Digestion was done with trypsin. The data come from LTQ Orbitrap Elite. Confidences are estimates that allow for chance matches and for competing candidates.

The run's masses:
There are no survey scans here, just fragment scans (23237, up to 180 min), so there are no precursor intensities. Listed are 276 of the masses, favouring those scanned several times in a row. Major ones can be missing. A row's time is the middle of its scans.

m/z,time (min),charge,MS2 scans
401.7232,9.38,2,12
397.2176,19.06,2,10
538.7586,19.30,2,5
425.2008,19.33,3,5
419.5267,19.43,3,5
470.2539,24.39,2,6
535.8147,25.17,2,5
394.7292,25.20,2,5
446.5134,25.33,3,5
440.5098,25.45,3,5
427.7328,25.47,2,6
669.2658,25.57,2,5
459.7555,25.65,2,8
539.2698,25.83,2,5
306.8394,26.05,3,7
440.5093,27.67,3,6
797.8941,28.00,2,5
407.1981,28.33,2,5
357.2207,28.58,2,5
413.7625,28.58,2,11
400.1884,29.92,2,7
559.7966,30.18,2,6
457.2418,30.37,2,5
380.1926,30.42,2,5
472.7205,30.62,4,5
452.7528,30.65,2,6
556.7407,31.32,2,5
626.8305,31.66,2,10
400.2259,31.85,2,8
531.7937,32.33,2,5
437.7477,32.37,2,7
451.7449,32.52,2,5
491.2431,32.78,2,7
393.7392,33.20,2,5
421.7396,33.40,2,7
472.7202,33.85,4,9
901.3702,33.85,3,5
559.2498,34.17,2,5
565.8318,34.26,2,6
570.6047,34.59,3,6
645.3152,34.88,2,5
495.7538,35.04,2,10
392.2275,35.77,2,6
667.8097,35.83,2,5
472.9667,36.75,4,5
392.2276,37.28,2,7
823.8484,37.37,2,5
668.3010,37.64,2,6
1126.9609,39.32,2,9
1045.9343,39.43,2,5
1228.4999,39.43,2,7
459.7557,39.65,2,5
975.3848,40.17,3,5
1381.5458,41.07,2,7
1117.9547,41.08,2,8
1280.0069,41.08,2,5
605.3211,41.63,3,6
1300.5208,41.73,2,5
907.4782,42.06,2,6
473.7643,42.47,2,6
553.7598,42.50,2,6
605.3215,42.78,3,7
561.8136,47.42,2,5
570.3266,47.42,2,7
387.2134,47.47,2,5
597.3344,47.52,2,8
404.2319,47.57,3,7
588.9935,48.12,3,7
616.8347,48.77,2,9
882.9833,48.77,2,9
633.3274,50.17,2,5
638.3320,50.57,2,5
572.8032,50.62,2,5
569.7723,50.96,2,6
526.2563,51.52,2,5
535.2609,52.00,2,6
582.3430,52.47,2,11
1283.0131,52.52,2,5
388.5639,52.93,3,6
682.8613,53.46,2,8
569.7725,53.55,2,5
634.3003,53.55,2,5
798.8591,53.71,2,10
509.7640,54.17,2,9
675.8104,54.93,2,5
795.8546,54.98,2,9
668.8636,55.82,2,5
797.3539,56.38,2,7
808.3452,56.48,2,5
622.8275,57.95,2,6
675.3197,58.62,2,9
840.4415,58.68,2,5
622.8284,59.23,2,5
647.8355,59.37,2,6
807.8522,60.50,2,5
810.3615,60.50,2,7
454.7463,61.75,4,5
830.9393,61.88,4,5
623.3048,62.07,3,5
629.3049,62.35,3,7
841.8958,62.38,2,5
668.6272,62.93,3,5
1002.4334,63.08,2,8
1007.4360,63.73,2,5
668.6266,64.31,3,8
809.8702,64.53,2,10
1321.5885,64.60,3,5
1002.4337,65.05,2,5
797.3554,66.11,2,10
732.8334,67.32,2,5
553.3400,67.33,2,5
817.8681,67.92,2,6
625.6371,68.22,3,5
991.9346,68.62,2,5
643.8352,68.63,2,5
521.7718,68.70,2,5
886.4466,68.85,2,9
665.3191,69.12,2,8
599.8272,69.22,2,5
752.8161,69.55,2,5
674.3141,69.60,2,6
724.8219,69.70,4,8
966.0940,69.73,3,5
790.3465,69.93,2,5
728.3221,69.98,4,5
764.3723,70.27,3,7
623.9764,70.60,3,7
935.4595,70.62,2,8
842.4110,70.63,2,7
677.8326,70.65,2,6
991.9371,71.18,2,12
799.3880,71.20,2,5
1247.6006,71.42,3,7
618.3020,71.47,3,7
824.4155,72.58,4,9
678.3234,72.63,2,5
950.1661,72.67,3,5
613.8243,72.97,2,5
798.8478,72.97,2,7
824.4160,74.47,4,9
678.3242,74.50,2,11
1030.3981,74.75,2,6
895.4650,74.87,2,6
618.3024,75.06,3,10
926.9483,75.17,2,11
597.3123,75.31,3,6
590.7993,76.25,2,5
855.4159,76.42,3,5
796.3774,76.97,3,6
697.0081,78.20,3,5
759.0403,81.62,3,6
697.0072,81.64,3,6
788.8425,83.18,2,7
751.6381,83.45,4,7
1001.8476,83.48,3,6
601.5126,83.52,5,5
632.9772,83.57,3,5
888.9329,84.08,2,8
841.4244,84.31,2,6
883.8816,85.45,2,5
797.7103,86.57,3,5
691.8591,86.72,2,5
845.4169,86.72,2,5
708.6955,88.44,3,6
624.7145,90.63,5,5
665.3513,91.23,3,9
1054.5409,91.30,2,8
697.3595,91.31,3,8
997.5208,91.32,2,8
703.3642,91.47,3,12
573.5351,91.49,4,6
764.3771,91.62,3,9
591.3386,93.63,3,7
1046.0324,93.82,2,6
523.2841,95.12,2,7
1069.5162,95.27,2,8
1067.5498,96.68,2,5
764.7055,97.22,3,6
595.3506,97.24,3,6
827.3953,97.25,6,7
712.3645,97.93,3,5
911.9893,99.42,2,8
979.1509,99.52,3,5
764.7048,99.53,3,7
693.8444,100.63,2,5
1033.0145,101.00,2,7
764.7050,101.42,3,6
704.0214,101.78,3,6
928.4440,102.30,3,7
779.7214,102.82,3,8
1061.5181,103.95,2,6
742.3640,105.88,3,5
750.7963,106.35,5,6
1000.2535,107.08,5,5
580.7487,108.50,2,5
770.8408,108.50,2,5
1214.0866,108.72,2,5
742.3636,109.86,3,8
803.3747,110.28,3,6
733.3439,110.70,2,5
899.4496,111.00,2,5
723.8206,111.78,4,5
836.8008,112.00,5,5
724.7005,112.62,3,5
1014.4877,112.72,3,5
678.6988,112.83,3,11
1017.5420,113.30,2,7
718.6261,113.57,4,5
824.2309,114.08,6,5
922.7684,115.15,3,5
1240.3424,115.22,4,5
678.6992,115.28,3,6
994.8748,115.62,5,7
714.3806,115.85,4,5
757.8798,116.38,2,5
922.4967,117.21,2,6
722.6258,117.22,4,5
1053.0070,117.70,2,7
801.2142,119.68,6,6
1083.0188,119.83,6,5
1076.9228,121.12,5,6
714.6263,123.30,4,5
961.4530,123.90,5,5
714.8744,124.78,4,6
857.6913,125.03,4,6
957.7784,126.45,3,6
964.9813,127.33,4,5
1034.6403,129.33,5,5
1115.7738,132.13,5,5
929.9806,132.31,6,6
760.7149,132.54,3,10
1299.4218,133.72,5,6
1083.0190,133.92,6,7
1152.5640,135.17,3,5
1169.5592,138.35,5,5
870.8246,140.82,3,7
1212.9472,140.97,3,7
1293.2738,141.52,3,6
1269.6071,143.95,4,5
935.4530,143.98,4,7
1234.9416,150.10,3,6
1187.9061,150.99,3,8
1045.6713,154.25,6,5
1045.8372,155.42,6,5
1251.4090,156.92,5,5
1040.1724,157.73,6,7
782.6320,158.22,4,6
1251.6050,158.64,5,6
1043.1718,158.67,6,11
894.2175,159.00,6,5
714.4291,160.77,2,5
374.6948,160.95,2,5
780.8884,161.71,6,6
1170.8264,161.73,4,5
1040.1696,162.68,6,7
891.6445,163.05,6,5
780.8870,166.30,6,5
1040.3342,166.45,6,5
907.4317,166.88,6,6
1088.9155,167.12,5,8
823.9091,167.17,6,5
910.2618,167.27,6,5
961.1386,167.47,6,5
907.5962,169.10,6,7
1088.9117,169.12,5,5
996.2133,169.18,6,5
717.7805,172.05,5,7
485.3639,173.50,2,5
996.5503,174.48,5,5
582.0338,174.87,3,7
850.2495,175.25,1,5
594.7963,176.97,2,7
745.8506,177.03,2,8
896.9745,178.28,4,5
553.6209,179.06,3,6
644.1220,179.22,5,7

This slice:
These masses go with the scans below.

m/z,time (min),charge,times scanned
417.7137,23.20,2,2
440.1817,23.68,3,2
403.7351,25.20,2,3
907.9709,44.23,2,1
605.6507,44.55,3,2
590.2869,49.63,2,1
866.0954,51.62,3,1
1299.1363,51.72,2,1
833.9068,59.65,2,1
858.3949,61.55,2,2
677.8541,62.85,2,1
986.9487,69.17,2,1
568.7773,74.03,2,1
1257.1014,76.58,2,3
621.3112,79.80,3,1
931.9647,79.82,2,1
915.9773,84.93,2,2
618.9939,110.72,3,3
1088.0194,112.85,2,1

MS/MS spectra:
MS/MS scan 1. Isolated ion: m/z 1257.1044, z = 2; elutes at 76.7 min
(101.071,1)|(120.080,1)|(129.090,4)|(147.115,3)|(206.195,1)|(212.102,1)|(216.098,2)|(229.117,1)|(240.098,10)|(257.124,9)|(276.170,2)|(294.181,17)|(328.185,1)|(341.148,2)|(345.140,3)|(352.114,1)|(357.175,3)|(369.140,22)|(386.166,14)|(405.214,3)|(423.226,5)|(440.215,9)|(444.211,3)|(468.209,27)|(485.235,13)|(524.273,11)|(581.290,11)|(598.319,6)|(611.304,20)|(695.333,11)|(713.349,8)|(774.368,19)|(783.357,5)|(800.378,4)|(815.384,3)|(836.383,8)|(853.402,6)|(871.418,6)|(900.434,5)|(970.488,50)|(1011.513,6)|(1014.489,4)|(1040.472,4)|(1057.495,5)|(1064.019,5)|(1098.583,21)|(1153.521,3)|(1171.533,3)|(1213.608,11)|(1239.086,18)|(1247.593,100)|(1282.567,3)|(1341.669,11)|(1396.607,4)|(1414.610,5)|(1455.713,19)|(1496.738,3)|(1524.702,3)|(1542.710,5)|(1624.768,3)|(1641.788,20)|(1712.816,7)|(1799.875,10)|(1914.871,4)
Identified fragments: 101.07: immonium Q | 120.08: immonium F | 147.12: y1 | 216.10: b2 | 276.17: y2-H2O | 294.18: y2 | 328.19: internal-VLD | 345.14: b3 | 357.18: internal-QEV | 405.21: y3-H2O | 423.23: y3 | 444.21: b4 | 524.27: y4 | 815.38: y6 | 1011.51: y8 | 1247.59: parent-H2O 2+ | 1496.74: y12
Ranked matches:
1) SQEVLDSAWNQDKPVYQTEFK picked at isotope +1: very strong, 98%

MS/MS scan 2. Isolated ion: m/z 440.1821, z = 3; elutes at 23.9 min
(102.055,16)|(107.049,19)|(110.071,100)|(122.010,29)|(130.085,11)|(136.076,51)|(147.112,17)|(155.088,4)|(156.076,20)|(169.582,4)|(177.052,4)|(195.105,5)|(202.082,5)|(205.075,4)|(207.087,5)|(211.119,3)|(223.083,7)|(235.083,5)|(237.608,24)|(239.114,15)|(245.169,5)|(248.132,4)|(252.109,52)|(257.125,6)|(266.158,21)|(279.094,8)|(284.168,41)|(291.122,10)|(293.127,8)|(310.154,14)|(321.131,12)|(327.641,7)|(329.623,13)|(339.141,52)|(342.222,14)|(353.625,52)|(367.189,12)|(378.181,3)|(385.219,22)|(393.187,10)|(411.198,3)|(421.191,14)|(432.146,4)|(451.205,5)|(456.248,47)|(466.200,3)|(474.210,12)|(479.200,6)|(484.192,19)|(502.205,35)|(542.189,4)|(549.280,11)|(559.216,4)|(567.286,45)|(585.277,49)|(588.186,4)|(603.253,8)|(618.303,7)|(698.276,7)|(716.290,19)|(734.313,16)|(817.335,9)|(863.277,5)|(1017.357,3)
Identified fragments: 110.07: immonium H | 130.09: y1-NH3 | 136.08: immonium Y | 147.11: y1 | 202.08: internal-NS | 211.12: internal-TH-CO | 235.08: b2-NH3 | 239.11: internal-TH | 252.11: b2 | 284.17: y2 | 293.13: b5-H2O 2+ | 321.13: b3-H2O | 339.14: b3 | 385.22: y3 | 432.15: b7 2+ | 456.25: y4 | 474.21: a4 | 484.19: b4-H2O | 502.21: b4 | 549.28: y5-H2O | 567.29: y5 | 603.25: b5 | 698.28: y6-H2O | 716.29: y6 | 817.34: y7 | 863.28: b7 | 1017.36: b9-H2O
Ranked matches:
1) HNSYTC(mmts)E(-h2o)ATHK: strong, 90%

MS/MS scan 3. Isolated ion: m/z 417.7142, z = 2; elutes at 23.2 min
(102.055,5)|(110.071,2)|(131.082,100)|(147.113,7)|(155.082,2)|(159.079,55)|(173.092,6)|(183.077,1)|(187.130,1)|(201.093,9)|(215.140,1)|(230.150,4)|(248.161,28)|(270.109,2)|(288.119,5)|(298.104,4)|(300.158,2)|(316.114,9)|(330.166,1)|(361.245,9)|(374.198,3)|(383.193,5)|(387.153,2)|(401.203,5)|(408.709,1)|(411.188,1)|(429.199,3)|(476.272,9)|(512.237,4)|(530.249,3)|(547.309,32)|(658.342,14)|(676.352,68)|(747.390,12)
Identified fragments: 102.06: immonium E | 131.08: a2 | 147.11: y1 | 159.08: b2 | 215.14: internal-IT | 230.15: y2-H2O | 248.16: y2 | 270.11: b3-H2O | 288.12: b3 | 298.10: internal-EAD-H2O | 300.16: internal-ADI | 316.11: internal-EAD | 330.17: y6-NH3 2+ | 361.25: y3 | 374.20: y7 2+ | 387.15: internal-AEAD | 401.20: internal-ADIT | 408.71: parent-H2O 2+ | 429.20: internal-EADI | 476.27: y4 | 547.31: y5 | 658.34: y6-H2O | 676.35: y6 | 747.39: y7
Ranked matches:
1) SAEADITK: very strong, 99%

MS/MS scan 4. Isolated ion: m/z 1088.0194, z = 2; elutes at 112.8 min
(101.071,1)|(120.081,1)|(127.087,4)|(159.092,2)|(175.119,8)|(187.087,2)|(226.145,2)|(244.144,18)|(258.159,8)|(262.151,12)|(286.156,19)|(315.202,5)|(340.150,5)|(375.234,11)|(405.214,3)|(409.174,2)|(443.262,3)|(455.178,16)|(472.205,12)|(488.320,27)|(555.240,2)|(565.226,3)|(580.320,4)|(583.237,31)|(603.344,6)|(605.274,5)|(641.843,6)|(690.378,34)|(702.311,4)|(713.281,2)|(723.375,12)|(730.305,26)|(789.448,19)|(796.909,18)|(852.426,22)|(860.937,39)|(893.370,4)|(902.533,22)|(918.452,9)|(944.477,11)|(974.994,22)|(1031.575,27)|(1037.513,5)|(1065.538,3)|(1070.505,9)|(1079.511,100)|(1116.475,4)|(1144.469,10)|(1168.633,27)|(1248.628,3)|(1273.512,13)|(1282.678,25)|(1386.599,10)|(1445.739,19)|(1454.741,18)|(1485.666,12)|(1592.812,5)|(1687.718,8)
Identified fragments: 101.07: immonium Q | 120.08: immonium F | 175.12: y1 | 244.14: y2-H2O | 262.15: y2 | 340.15: b3 | 375.23: y3 | 455.18: b4 | 472.21: internal-DLDQ | 488.32: y4 | 555.24: a5 | 565.23: b5-H2O | 583.24: b5 | 603.34: y5 | 641.84: y11 2+ | 690.38: y6 | 702.31: a6 | 713.28: b6-NH3 | 723.38: y12 2+ | 730.31: b6 | 789.45: y7 | 796.91: y13 2+ | 852.43: y14-NH3 2+ | 860.94: y14 2+ | 893.37: b7 | 902.53: y8 | 918.45: y15 2+ | 974.99: y16 2+ | 1031.58: y9 | 1079.51: parent-NH3 2+ | 1116.48: a9 | 1144.47: b9 | 1168.63: y10 | 1273.51: b10 | 1282.68: y11 | 1386.60: b11 | 1445.74: y12 | 1485.67: b12 | 1592.81: y13 | 1687.72: b14
Ranked matches:
1) (pyro)-QDLDQFYNHELVSDIISR: very strong, 99%

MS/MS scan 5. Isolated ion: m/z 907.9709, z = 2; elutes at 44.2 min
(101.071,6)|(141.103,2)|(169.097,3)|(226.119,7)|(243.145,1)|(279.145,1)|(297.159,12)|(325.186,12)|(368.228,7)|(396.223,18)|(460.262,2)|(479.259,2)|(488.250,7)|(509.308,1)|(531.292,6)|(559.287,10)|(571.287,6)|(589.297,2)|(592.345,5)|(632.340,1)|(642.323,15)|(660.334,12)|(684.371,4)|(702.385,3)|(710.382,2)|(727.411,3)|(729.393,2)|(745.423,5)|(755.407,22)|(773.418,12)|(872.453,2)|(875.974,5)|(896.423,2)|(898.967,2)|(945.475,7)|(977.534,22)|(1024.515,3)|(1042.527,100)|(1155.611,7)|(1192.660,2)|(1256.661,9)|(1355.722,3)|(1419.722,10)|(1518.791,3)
Identified fragments: 101.07: immonium Q | 141.10: a2 | 169.10: b2 | 226.12: internal-PQ | 279.15: b3-H2O | 297.16: b3 | 325.19: internal-PQV | 368.23: a4 | 396.22: b4 | 488.25: internal-PQVY | 531.29: a5 | 559.29: b5 | 589.30: internal-PQVYT | 632.34: a6 | 642.32: b6-H2O | 660.33: b6 | 702.39: internal-PQVYTI | 745.42: a7 | 755.41: b7-H2O | 773.42: b7 | 872.45: y15 2+ | 875.97: parent-CH4SO 2+ | 898.97: parent-H2O 2+ | 945.48: y8 | 1024.52: y9-H2O | 1042.53: y9 | 1155.61: y10 | 1192.66: b11 | 1256.66: y11 | 1355.72: y12-CH4SO | 1419.72: y12 | 1518.79: y13
Ranked matches:
1) APQVYTIPPPKEQ(deam)M(ox)AK: strong, 85%

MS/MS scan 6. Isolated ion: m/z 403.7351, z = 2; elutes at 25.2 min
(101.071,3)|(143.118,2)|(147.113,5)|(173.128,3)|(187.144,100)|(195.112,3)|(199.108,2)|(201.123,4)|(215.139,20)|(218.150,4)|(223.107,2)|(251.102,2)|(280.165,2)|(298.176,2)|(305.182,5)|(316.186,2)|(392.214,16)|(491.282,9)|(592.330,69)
Identified fragments: 147.11: y1 | 187.14: a2 | 201.12: y2-NH3 | 215.14: b2 | 218.15: y2 | 298.18: b3-H2O | 305.18: y3 | 316.19: b3 | 392.21: y4 | 491.28: y5 | 592.33: y6
Ranked matches:
1) TLTVSSAK: weak, 50%
2) TITVSSAK: weak, 50%
Leucine and isoleucine cannot be told apart here.

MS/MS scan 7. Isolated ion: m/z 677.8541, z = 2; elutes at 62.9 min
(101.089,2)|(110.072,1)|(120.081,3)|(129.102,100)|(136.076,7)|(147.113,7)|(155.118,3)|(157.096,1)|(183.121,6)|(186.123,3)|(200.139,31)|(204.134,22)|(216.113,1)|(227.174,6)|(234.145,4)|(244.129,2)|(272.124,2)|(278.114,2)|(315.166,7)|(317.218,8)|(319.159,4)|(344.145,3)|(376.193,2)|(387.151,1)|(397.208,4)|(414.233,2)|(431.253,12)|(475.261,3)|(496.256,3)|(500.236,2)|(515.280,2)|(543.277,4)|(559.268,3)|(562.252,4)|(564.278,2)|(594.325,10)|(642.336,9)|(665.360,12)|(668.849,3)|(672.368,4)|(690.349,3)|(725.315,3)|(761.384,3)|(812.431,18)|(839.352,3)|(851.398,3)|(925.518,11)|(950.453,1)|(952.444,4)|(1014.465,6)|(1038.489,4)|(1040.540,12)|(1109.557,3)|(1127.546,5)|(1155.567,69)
Identified fragments: 120.08: immonium F | 129.10: y1-H2O | 136.08: immonium Y | 147.11: y1 | 186.12: y2-H2O | 200.14: b2 | 204.13: y2 | 244.13: internal-KN(deam) | 278.11: internal-YN | 315.17: b3 | 317.22: y3 | 344.15: internal-N(deam)DI | 414.23: y4-NH3 | 515.28: a5 | 543.28: b5 | 594.33: y5 | 642.34: y11 2+ | 665.36: y6 | 668.85: parent-H2O 2+ | 690.35: b6 | 761.38: b7 | 812.43: y7 | 925.52: y8 | 1038.49: b9 | 1040.54: y9 | 1155.57: y10
Ranked matches:
1) AKN(deam)DIFAYNLGK: weak, 50%
2) AKN(deam)DIFAYNIGK: weak, 50%
Leucine and isoleucine cannot be told apart here.

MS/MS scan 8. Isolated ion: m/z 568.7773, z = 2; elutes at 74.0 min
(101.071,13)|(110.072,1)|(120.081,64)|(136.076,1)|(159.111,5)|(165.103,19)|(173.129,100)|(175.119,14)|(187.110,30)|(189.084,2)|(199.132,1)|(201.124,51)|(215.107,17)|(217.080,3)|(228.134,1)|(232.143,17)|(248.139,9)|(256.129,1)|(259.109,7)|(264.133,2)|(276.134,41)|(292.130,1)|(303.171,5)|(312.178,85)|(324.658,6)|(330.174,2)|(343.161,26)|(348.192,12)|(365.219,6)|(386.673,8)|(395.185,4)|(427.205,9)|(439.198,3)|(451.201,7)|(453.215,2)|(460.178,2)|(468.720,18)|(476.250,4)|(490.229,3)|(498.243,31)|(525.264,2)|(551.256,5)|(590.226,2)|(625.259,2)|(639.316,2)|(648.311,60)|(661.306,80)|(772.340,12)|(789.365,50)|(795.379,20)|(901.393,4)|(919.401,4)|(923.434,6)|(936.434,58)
Identified fragments: 101.07: immonium Q | 110.07: immonium H | 120.08: immonium F | 136.08: immonium Y | 173.13: a2 | 175.12: y1 | 201.12: b2 | 248.14: internal-FQ-CO | 264.13: internal-QY-CO | 276.13: internal-FQ | 292.13: internal-QY | 312.18: y2 | 348.19: b3 | 386.67: y6-NH3 2+ | 395.19: y6 2+ | 427.21: y3 | 439.20: internal-FQY | 468.72: y7 2+ | 476.25: b4 | 498.24: y4 | 525.26: y8 2+ | 639.32: b5 | 661.31: y5 | 772.34: y6-NH3 | 789.37: y6 | 919.40: y7-NH3 | 936.43: y7
Ranked matches:
1) SLFQYADHR: very strong, 99%

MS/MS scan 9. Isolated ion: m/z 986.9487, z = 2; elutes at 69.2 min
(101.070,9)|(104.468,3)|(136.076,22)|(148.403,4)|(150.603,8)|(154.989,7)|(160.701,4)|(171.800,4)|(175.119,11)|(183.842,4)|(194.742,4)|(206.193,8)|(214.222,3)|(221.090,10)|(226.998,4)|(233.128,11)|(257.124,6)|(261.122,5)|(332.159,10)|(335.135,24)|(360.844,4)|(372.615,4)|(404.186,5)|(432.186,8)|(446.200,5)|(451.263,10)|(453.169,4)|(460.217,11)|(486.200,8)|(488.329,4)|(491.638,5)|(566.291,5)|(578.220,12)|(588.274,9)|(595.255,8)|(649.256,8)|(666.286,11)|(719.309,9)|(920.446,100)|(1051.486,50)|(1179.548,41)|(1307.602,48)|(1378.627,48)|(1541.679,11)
Identified fragments: 101.07: immonium Q | 136.08: immonium Y | 175.12: y1 | 221.09: b2 | 233.13: internal-PY-CO | 257.12: internal-QQ | 261.12: internal-PY | 332.16: internal-PYA | 335.14: b3 | 432.19: b4 | 446.20: internal-NPYA | 451.26: y3 | 460.22: internal-PYAQ | 486.20: internal-MPQE | 566.29: y4 | 578.22: b5-NH3 | 588.27: internal-PYAQQ | 595.26: b5 | 649.26: b6-NH3 | 666.29: b6 | 920.45: y7 | 1051.49: y8 | 1179.55: y9 | 1307.60: y10 | 1378.63: y11 | 1541.68: y12
Ranked matches:
1) YGNPYAQQMPQEDYLR: very strong, 99%

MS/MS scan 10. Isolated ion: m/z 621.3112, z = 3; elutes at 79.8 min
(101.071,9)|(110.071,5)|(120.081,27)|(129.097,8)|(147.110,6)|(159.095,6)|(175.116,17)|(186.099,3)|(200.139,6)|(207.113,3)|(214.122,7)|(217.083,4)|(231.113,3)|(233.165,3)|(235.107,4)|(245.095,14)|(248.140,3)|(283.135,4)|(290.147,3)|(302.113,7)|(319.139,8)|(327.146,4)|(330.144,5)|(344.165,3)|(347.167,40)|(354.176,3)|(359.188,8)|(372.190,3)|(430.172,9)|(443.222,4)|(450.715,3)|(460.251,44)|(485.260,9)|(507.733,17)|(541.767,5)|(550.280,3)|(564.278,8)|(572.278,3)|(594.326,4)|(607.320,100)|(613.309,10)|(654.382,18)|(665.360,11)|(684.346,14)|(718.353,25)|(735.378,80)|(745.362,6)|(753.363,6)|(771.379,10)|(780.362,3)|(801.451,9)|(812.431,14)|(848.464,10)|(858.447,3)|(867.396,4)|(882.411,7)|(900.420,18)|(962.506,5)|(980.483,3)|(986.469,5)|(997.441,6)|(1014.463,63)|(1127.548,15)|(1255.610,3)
Identified fragments: 101.07: immonium Q | 110.07: immonium H | 120.08: immonium F | 175.12: y1 | 207.11: a2 | 217.08: internal-SE | 235.11: b2 | 290.15: y2 | 330.14: y3-NH3 | 347.17: y3 | 359.19: y6-H2O 2+ | 443.22: y4-NH3 | 450.72: b8 2+ | 460.25: y4 | 507.73: b9 2+ | 564.28: b10 2+ | 607.32: y5 | 613.31: b5 | 684.35: b6 | 718.35: y6-NH3 | 735.38: y6 | 753.36: b7-H2O | 771.38: b7 | 848.46: y7 | 882.41: b8-H2O | 900.42: b8 | 962.51: y8 | 986.47: a9 | 997.44: b9-NH3 | 1014.46: b9 | 1127.55: b10 | 1255.61: b11
Ranked matches:
1) FSIHQASENIQFLGDR: very strong, 99%

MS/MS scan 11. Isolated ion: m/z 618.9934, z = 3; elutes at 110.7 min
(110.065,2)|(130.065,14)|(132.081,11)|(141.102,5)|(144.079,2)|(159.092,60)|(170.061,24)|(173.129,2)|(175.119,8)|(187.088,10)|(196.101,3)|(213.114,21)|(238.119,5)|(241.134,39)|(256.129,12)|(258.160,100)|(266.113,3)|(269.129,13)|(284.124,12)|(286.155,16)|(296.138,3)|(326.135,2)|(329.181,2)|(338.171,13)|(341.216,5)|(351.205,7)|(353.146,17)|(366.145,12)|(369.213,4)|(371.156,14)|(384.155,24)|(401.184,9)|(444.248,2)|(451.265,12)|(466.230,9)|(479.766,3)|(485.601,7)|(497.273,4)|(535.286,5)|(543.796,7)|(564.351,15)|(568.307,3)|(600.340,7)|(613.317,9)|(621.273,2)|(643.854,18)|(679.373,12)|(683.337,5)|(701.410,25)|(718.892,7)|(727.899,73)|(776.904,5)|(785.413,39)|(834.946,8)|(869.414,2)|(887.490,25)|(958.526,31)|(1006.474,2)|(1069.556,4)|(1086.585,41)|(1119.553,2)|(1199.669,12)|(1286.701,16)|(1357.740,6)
Identified fragments: 159.09: immonium W | 175.12: y1 | 238.12: internal-PAS-H2O | 256.13: internal-PAS | 258.16: a2 | 284.12: internal-DPA | 286.16: b2 | 329.18: internal-SIQ | 351.21: y5 2+ | 369.21: internal-PASI | 371.16: internal-DPAS | 401.18: b3 | 444.25: y6 2+ | 451.27: y3 | 479.77: y7 2+ | 485.60: y12 3+ | 497.27: internal-PASIQ | 535.29: y8-NH3 2+ | 543.80: y8 2+ | 564.35: y4 | 568.31: internal-PASIQA | 600.34: y9 2+ | 613.32: parent-NH3 3+ | 643.85: y10 2+ | 679.37: y11 2+ | 701.41: y5 | 718.89: y12-H2O 2+ | 727.90: y12 2+ | 776.90: y13-NH3 2+ | 785.41: y13 2+ | 834.95: y14 2+ | 887.49: y6 | 958.53: y7 | 1069.56: y8-NH3 | 1086.59: y8 | 1199.67: y9 | 1286.70: y10 | 1357.74: y11
Ranked matches:
1) WVDPASIQAWHLLYR: very strong, 99%

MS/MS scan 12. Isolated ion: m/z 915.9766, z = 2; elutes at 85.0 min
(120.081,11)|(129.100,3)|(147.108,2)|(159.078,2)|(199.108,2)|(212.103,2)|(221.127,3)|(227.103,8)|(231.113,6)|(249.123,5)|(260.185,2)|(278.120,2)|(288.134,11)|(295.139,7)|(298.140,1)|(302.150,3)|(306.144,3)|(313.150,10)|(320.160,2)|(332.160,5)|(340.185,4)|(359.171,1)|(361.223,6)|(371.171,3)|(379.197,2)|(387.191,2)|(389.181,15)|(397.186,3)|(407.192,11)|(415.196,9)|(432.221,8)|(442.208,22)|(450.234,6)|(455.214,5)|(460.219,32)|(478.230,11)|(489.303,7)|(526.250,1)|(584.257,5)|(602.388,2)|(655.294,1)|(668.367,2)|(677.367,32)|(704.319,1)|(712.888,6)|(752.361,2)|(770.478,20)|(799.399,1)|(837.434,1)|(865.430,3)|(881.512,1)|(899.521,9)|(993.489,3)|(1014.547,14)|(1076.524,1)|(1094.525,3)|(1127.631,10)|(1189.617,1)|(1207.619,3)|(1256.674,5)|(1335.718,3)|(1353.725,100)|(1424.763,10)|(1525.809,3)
Identified fragments: 120.08: immonium F | 159.08: b2 | 199.11: internal-PE-CO | 221.13: internal-TF-CO | 227.10: internal-PE | 231.11: internal-TF-H2O | 249.12: internal-TF | 288.13: b3-H2O | 298.14: internal-APE | 302.15: internal-FTA-H2O | 306.14: b3 | 320.16: internal-FTA | 340.19: internal-PEL | 379.20: a4 | 389.18: b4-H2O | 407.19: b4 | 450.23: a5 | 455.21: internal-PELD | 460.22: b5-H2O | 478.23: b5 | 489.30: y4 | 584.26: internal-PELDE | 602.39: y5 | 668.37: y12-H2O 2+ | 677.37: y12 2+ | 704.32: b7 | 712.89: y13 2+ | 770.48: y7 | 799.40: b8-H2O | 881.51: y8-H2O | 899.52: y8 | 1014.55: y9 | 1127.63: y10 | 1256.67: y11 | 1335.72: y12-H2O | 1353.73: y12 | 1424.76: y13 | 1525.81: y14
Ranked matches:
1) GTFTAPELDEPAIQTIK: very strong, 99%

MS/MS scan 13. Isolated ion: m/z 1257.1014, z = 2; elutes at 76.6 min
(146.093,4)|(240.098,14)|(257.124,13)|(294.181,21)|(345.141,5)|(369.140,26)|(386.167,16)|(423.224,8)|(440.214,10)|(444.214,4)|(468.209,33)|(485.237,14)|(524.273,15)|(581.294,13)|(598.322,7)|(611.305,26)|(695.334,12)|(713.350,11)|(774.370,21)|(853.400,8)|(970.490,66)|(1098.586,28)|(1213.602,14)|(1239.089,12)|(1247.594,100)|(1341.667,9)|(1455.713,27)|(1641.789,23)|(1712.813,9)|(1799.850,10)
Identified fragments: 294.18: y2 | 345.14: b3 | 423.22: y3 | 444.21: b4 | 524.27: y4 | 1247.59: parent-H2O 2+
Ranked matches:
1) SQEVLDSAWNQDKPVYQTEFK picked at isotope +1: strong, 85%

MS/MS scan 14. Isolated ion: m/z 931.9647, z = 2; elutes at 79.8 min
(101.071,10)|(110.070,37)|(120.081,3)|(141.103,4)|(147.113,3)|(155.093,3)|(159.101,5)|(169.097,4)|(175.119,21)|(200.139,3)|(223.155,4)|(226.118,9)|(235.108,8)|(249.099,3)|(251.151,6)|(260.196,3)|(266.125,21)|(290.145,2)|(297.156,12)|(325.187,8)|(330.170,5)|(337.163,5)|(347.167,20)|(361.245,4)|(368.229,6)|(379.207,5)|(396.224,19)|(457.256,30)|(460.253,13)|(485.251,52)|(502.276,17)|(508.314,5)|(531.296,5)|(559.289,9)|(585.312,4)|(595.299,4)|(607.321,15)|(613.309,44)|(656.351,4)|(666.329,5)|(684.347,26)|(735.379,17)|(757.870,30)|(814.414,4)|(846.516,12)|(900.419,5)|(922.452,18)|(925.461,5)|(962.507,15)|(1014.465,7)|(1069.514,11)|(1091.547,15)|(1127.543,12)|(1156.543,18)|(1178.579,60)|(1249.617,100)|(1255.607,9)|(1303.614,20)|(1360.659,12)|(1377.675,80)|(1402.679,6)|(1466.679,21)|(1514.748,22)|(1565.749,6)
Identified fragments: 101.07: immonium Q | 110.07: immonium H | 120.08: immonium F | 175.12: y1 | 223.16: internal-IH-CO | 235.11: b2 | 251.15: internal-IH | 266.13: internal-HQ | 290.15: y2 | 337.16: internal-HQA | 347.17: y3 | 379.21: internal-IHQ | 457.26: a4 | 460.25: y4 | 485.25: b4 | 585.31: a5 | 595.30: b5-H2O | 607.32: y5 | 613.31: b5 | 656.35: a6 | 684.35: b6 | 735.38: y6 | 757.87: y13 2+ | 814.41: y14 2+ | 900.42: b8 | 922.45: parent-H2O 2+ | 962.51: y8 | 1014.47: b9 | 1091.55: y9 | 1127.54: b10 | 1178.58: y10 | 1249.62: y11 | 1255.61: b11 | 1360.66: y12-NH3 | 1377.68: y12 | 1402.68: b12 | 1514.75: y13
Ranked matches:
1) FSIHQASENIQFLGDR picked at isotope +1: very strong, 99%

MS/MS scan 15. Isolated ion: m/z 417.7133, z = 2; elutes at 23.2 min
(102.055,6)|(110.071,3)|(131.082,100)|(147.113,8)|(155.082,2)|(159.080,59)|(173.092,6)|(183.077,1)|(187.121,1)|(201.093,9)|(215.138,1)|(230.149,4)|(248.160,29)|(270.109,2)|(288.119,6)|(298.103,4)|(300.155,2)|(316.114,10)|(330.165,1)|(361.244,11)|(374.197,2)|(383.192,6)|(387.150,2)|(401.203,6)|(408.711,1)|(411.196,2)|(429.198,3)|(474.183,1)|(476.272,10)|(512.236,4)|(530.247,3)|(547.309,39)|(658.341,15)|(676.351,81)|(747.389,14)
Same precursor as scan 3 and at about the same time. The peaks in common include scan 3's y1, y2, y3, y4, y5, y6, y7 and y7 2+.
Identified fragments: 102.06: immonium E | 131.08: a2 | 147.11: y1 | 215.14: internal-IT | 230.15: y2-H2O | 248.16: y2 | 270.11: b3-H2O | 288.12: b3 | 298.10: internal-EAD-H2O | 300.16: internal-ADI | 316.11: internal-EAD | 330.17: y6-NH3 2+ | 361.24: y3 | 374.20: y7 2+ | 387.15: internal-AEAD | 401.20: internal-ADIT | 408.71: parent-H2O 2+ | 429.20: internal-EADI | 474.18: b5 | 476.27: y4 | 547.31: y5 | 658.34: y6-H2O | 676.35: y6 | 747.39: y7
Ranked matches:
1) SAEADITK: very strong, 99%

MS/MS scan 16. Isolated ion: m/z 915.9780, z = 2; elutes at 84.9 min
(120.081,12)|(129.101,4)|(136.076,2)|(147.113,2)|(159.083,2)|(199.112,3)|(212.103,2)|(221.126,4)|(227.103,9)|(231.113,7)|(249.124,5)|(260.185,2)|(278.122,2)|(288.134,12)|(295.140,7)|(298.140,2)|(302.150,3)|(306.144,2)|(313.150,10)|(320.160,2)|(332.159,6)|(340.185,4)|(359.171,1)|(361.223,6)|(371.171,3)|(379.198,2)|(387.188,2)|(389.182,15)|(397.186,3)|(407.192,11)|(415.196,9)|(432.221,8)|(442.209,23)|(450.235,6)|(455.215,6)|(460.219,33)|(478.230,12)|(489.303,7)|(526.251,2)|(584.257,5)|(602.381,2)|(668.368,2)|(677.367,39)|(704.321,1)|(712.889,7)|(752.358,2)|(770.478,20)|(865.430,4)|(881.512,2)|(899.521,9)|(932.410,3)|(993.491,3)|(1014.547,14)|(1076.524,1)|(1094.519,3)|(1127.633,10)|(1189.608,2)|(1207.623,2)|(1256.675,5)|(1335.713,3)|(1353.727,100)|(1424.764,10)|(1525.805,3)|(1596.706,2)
Same precursor as scan 12 and at about the same time. Shared peaks include scan 12's y9, y10, y11, y12, y12 2+, y13, y13 2+ and y14.
Identified fragments: 120.08: immonium F | 129.10: y1-H2O | 147.11: y1 | 221.13: internal-TF-CO | 227.10: internal-PE | 231.11: internal-TF-H2O | 249.12: internal-TF | 288.13: b3-H2O | 298.14: internal-APE | 302.15: internal-FTA-H2O | 306.14: b3 | 320.16: internal-FTA | 340.19: internal-PEL | 379.20: a4 | 389.18: b4-H2O | 407.19: b4 | 450.24: a5 | 455.22: internal-PELD | 460.22: b5-H2O | 478.23: b5 | 489.30: y4 | 584.26: internal-PELDE | 668.37: y12-H2O 2+ | 677.37: y12 2+ | 704.32: b7 | 712.89: y13 2+ | 770.48: y7 | 881.51: y8-H2O | 899.52: y8 | 1014.55: y9 | 1127.63: y10 | 1256.68: y11 | 1335.71: y12-H2O | 1353.73: y12 | 1424.76: y13 | 1525.81: y14
Ranked matches:
1) GTFTAPELDEPAIQTIK: very strong, 99%

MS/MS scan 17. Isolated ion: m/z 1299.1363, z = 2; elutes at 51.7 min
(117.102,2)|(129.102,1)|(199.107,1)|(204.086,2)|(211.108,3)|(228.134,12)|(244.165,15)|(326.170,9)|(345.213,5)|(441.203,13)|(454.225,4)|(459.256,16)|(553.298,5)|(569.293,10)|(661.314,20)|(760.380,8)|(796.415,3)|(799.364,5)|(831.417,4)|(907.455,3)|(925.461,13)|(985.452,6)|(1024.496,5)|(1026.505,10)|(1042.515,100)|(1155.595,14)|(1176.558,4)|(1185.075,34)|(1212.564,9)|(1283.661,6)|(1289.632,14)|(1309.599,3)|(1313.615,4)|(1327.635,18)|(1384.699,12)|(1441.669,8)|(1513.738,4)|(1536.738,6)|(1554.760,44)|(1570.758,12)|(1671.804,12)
Identified fragments: 129.10: y1-H2O | 199.11: internal-TP | 211.11: b2-NH3 | 228.13: b2 | 244.17: y2 | 326.17: internal-PEV | 345.21: y3 | 454.23: b4 | 459.26: y4 | 553.30: b5 | 569.29: internal-PEVDK | 661.31: y6 | 760.38: y7 | 796.42: b7 | 831.42: y8 | 907.46: b8-H2O | 925.46: b8 | 1024.50: y10-H2O | 1026.51: b9 | 1042.52: y10 | 1155.60: y11 | 1176.56: y22-NH3 2+ | 1185.08: y22 2+ | 1212.56: b11 | 1283.66: y12 | 1289.63: parent-H2O 2+ | 1313.62: b12 | 1384.70: y13 | 1441.67: b13 | 1513.74: y14 | 1536.74: b14-H2O | 1554.76: b14 | 1570.76: y15 | 1671.80: y16
Ranked matches:
1) VQPEVDKETGETQIPNAVSDNTPK picked at isotope +1: very strong, 99%

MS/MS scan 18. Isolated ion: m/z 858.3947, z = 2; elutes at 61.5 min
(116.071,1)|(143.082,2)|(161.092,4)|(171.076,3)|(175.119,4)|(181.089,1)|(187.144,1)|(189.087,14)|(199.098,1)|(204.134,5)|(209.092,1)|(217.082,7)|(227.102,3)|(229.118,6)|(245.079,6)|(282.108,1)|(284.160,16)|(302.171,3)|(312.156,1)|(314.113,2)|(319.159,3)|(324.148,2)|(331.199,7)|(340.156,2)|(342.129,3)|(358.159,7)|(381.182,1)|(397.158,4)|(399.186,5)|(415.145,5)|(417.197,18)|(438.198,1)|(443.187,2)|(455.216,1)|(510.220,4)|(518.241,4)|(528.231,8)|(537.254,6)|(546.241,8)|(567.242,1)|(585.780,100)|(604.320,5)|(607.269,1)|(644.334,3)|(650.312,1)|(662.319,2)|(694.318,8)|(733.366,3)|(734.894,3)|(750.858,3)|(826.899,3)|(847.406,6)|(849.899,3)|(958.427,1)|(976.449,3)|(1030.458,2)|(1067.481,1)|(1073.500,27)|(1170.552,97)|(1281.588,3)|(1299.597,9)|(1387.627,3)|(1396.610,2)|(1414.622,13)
Identified fragments: 161.09: a2 | 171.08: b2-H2O | 175.12: y1 | 189.09: b2 | 209.09: internal-EP-H2O | 217.08: internal-ES | 227.10: internal-EP | 229.12: internal-LD | 245.08: internal-DE | 284.16: b3-H2O | 302.17: b3 | 342.13: internal-DEP | 358.16: internal-LDE | 399.19: b4-H2O | 417.20: b4 | 438.20: internal-PPEN | 455.22: internal-LDEP | 528.23: b5-H2O | 537.25: y9 2+ | 546.24: b5 | 567.24: internal-PPENE | 585.78: y10 2+ | 604.32: y5 | 733.37: y6 | 847.41: y7 | 976.45: y8 | 1073.50: y9 | 1170.55: y10 | 1281.59: y11-H2O | 1299.60: y11 | 1396.61: y12-H2O | 1414.62: y12
Ranked matches:
1) STLDEPPENESWGVR: very strong, 99%

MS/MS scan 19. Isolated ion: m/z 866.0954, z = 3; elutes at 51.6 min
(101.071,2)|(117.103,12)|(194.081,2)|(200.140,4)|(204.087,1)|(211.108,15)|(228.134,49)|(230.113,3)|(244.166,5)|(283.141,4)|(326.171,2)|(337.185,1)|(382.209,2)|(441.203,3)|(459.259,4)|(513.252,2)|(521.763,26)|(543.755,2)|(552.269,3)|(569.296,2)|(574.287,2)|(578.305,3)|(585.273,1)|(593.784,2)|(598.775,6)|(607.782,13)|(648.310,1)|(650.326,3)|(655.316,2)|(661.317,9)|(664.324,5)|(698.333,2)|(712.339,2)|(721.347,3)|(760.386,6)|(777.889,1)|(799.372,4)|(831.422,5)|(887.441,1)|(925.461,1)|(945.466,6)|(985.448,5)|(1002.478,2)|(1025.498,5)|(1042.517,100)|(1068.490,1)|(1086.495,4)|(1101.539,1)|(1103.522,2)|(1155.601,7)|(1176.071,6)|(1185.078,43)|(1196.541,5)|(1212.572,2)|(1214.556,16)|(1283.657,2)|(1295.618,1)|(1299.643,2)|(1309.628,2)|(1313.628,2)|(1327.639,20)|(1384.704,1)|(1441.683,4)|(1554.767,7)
Identified fragments: 101.07: immonium Q | 200.14: a2 | 211.11: b2-NH3 | 228.13: b2 | 230.11: internal-TQ | 244.17: y2 | 283.14: internal-PNA | 326.17: internal-PEV | 382.21: internal-PNAV | 459.26: y4 | 513.25: y10-NH3 2+ | 521.76: y10 2+ | 569.30: y11-H2O 2+ | 574.29: y5 | 578.31: y11 2+ | 648.31: b12-H2O 2+ | 661.32: y6 | 698.33: internal-PEVDKE | 712.34: b13-H2O 2+ | 721.35: b13 2+ | 760.39: y7 | 777.89: b14 2+ | 831.42: y8 | 925.46: b8 | 945.47: y9 | 1025.50: y10-NH3 | 1042.52: y10 | 1155.60: y11 | 1176.07: y22-H2O 2+ | 1185.08: y22 2+ | 1212.57: b11 | 1283.66: y12 | 1295.62: b12-H2O | 1313.63: b12 | 1384.70: y13 | 1441.68: b13 | 1554.77: b14
Ranked matches:
1) VQPEVDKETGETQIPNAVSDNTPK: very strong, 99%

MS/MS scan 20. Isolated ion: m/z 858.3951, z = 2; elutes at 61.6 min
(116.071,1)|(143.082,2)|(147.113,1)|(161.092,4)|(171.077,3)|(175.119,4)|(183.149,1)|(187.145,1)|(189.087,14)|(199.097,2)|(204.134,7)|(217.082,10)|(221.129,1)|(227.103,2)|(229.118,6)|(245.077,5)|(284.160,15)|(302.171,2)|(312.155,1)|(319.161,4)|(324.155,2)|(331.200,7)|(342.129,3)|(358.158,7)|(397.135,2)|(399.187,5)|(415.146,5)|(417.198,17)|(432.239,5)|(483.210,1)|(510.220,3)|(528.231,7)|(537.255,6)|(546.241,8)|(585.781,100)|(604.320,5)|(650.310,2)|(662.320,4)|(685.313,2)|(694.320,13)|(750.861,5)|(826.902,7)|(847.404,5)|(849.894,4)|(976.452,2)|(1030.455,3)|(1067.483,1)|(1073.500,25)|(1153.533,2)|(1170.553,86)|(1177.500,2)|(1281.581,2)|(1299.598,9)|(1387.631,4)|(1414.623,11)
Same precursor as scan 18 and at about the same time. The peaks in common include scan 18's y7, y8, y9, y9 2+, y10, y10 2+, y11 and y12.
Identified fragments: 161.09: a2 | 171.08: b2-H2O | 175.12: y1 | 189.09: b2 | 217.08: internal-ES | 227.10: internal-EP | 229.12: internal-LD | 245.08: internal-DE | 284.16: b3-H2O | 302.17: b3 | 324.16: internal-EPP | 342.13: internal-DEP | 358.16: internal-LDE | 399.19: b4-H2O | 417.20: b4 | 528.23: b5-H2O | 537.26: y9 2+ | 546.24: b5 | 585.78: y10 2+ | 604.32: y5 | 847.40: y7 | 976.45: y8 | 1073.50: y9 | 1153.53: y10-NH3 | 1170.55: y10 | 1281.58: y11-H2O | 1299.60: y11 | 1414.62: y12
Ranked matches:
1) STLDEPPENESWGVR: very strong, 99%

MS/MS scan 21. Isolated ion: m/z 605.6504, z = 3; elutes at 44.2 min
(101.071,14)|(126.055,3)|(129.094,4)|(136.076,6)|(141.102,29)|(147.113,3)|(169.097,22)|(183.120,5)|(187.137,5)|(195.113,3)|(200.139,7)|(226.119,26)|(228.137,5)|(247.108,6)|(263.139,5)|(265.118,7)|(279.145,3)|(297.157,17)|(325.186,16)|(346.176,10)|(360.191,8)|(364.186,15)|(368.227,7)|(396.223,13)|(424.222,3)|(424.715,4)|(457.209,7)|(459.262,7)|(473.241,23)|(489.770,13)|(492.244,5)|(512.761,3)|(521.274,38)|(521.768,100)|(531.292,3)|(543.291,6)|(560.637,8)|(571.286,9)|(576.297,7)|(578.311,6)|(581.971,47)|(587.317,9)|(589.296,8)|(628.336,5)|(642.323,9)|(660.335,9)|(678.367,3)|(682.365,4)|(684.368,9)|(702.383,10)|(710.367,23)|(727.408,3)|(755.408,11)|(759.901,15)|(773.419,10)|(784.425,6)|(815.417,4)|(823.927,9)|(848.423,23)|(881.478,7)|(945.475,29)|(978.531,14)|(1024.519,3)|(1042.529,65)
The same neutral mass as scan 5, in a different charge state and at about the same time. Recurring here: that scan's b2, b3, b4, b6, b7, y8 and y9.
Identified fragments: 101.07: immonium Q | 136.08: immonium Y | 141.10: a2 | 147.11: y1 | 169.10: b2 | 195.11: internal-PP | 200.14: y2-H2O | 226.12: internal-PQ | 228.14: internal-QV | 247.11: internal-YT-H2O | 263.14: internal-VY | 265.12: internal-YT | 279.15: b3-H2O | 297.16: b3 | 325.19: internal-PQV | 346.18: internal-VYT-H2O | 364.19: internal-VYT | 396.22: b4 | 424.72: y7 2+ | 473.24: y8 2+ | 489.77: y9-CH4SO 2+ | 492.24: internal-QVYT | 512.76: y9-H2O 2+ | 521.77: y9 2+ | 578.31: y10 2+ | 581.97: y15 3+ | 642.32: b6-H2O | 660.34: b6 | 678.37: y12-CH4SO 2+ | 702.38: internal-PQVYTI | 710.37: y12 2+ | 755.41: b7-H2O | 759.90: y13 2+ | 773.42: b7 | 784.43: y7-CH4SO | 815.42: y14-NH3 2+ | 823.93: y14 2+ | 848.42: y7 | 881.48: y8-CH4SO | 945.48: y8 | 978.53: y9-CH4SO | 1024.52: y9-H2O | 1042.53: y9
Ranked matches:
1) APQVYTIPPPKEQ(deam)M(ox)AK: strong, 90%

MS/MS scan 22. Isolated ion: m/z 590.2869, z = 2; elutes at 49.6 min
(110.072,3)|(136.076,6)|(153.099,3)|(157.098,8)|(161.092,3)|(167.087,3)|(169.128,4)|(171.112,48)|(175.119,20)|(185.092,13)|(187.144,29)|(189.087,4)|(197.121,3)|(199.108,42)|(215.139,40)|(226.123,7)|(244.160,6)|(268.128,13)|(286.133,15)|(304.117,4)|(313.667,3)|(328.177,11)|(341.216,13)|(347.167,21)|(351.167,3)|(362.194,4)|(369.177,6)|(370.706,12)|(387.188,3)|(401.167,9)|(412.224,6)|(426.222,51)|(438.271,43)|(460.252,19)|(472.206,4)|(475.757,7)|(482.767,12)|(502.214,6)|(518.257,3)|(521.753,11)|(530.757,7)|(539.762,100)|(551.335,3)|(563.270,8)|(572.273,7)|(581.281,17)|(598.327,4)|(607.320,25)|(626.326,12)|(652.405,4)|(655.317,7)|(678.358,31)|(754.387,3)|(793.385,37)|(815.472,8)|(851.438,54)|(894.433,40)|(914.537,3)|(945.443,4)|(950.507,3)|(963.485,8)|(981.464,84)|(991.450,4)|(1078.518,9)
Identified fragments: 157.10: internal-PS-CO | 161.09: internal-ST-CO | 171.11: a2 | 175.12: y1 | 185.09: internal-PS | 189.09: internal-ST | 199.11: b2 | 268.13: b3-H2O | 304.12: internal-STD | 347.17: y3 | 369.18: b4-H2O | 387.19: b4 | 401.17: internal-PSTD | 460.25: y4 | 472.21: internal-PSTDA | 502.21: b5 | 530.76: y10-H2O 2+ | 539.76: y10 2+ | 581.28: parent-H2O 2+ | 607.32: y5 | 678.36: y6 | 793.39: y7 | 894.43: y8 | 981.46: y9 | 1078.52: y10
Ranked matches:
1) TPSTDAFLGDR: very strong, 99%

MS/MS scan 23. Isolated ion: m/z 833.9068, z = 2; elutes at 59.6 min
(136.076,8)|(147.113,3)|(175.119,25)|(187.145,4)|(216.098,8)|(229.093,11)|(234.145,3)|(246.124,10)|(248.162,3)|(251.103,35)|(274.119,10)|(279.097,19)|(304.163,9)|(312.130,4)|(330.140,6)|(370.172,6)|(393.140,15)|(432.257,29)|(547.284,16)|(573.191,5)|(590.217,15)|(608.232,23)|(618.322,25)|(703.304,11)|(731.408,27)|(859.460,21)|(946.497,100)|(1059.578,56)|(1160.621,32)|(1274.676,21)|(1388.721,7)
Identified fragments: 136.08: immonium Y | 175.12: y1 | 216.10: internal-NT | 229.09: internal-NN | 251.10: a2 | 279.10: b2 | 304.16: y2 | 312.13: internal-NNT-H2O | 330.14: internal-NNT | 393.14: b3 | 432.26: y3 | 547.28: y4 | 590.22: b5-H2O | 608.23: b5 | 618.32: y5 | 703.30: b6-H2O | 731.41: y6 | 859.46: y7 | 946.50: y8 | 1059.58: y9 | 1160.62: y10 | 1274.68: y11 | 1388.72: y12
Ranked matches:
1) DYNNTLSQLADKER: very strong, 99%

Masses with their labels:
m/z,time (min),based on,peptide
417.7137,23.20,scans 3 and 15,SAEADITK
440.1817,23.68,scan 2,HNSYTC(mmts)E(-h2o)ATHK
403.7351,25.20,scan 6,TLTVSSAK (I or L uncertain)
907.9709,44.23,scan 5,APQVYTIPPPKEQ(deam)M(ox)AK
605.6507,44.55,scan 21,APQVYTIPPPKEQ(deam)M(ox)AK
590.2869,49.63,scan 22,TPSTDAFLGDR
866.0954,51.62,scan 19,VQPEVDKETGETQIPNAVSDNTPK
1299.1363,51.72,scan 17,VQPEVDKETGETQIPNAVSDNTPK picked at isotope +1
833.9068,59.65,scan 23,DYNNTLSQLADKER
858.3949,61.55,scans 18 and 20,STLDEPPENESWGVR
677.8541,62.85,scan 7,AKN(deam)DIFAYNLGK (I or L uncertain)
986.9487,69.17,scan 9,YGNPYAQQMPQEDYLR
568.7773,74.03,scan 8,SLFQYADHR
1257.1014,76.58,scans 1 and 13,SQEVLDSAWNQDKPVYQTEFK picked at isotope +1
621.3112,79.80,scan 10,FSIHQASENIQFLGDR
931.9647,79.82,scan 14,FSIHQASENIQFLGDR picked at isotope +1
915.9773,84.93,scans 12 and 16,GTFTAPELDEPAIQTIK
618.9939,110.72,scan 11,WVDPASIQAWHLLYR
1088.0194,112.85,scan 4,(pyro)-QDLDQFYNHELVSDIISR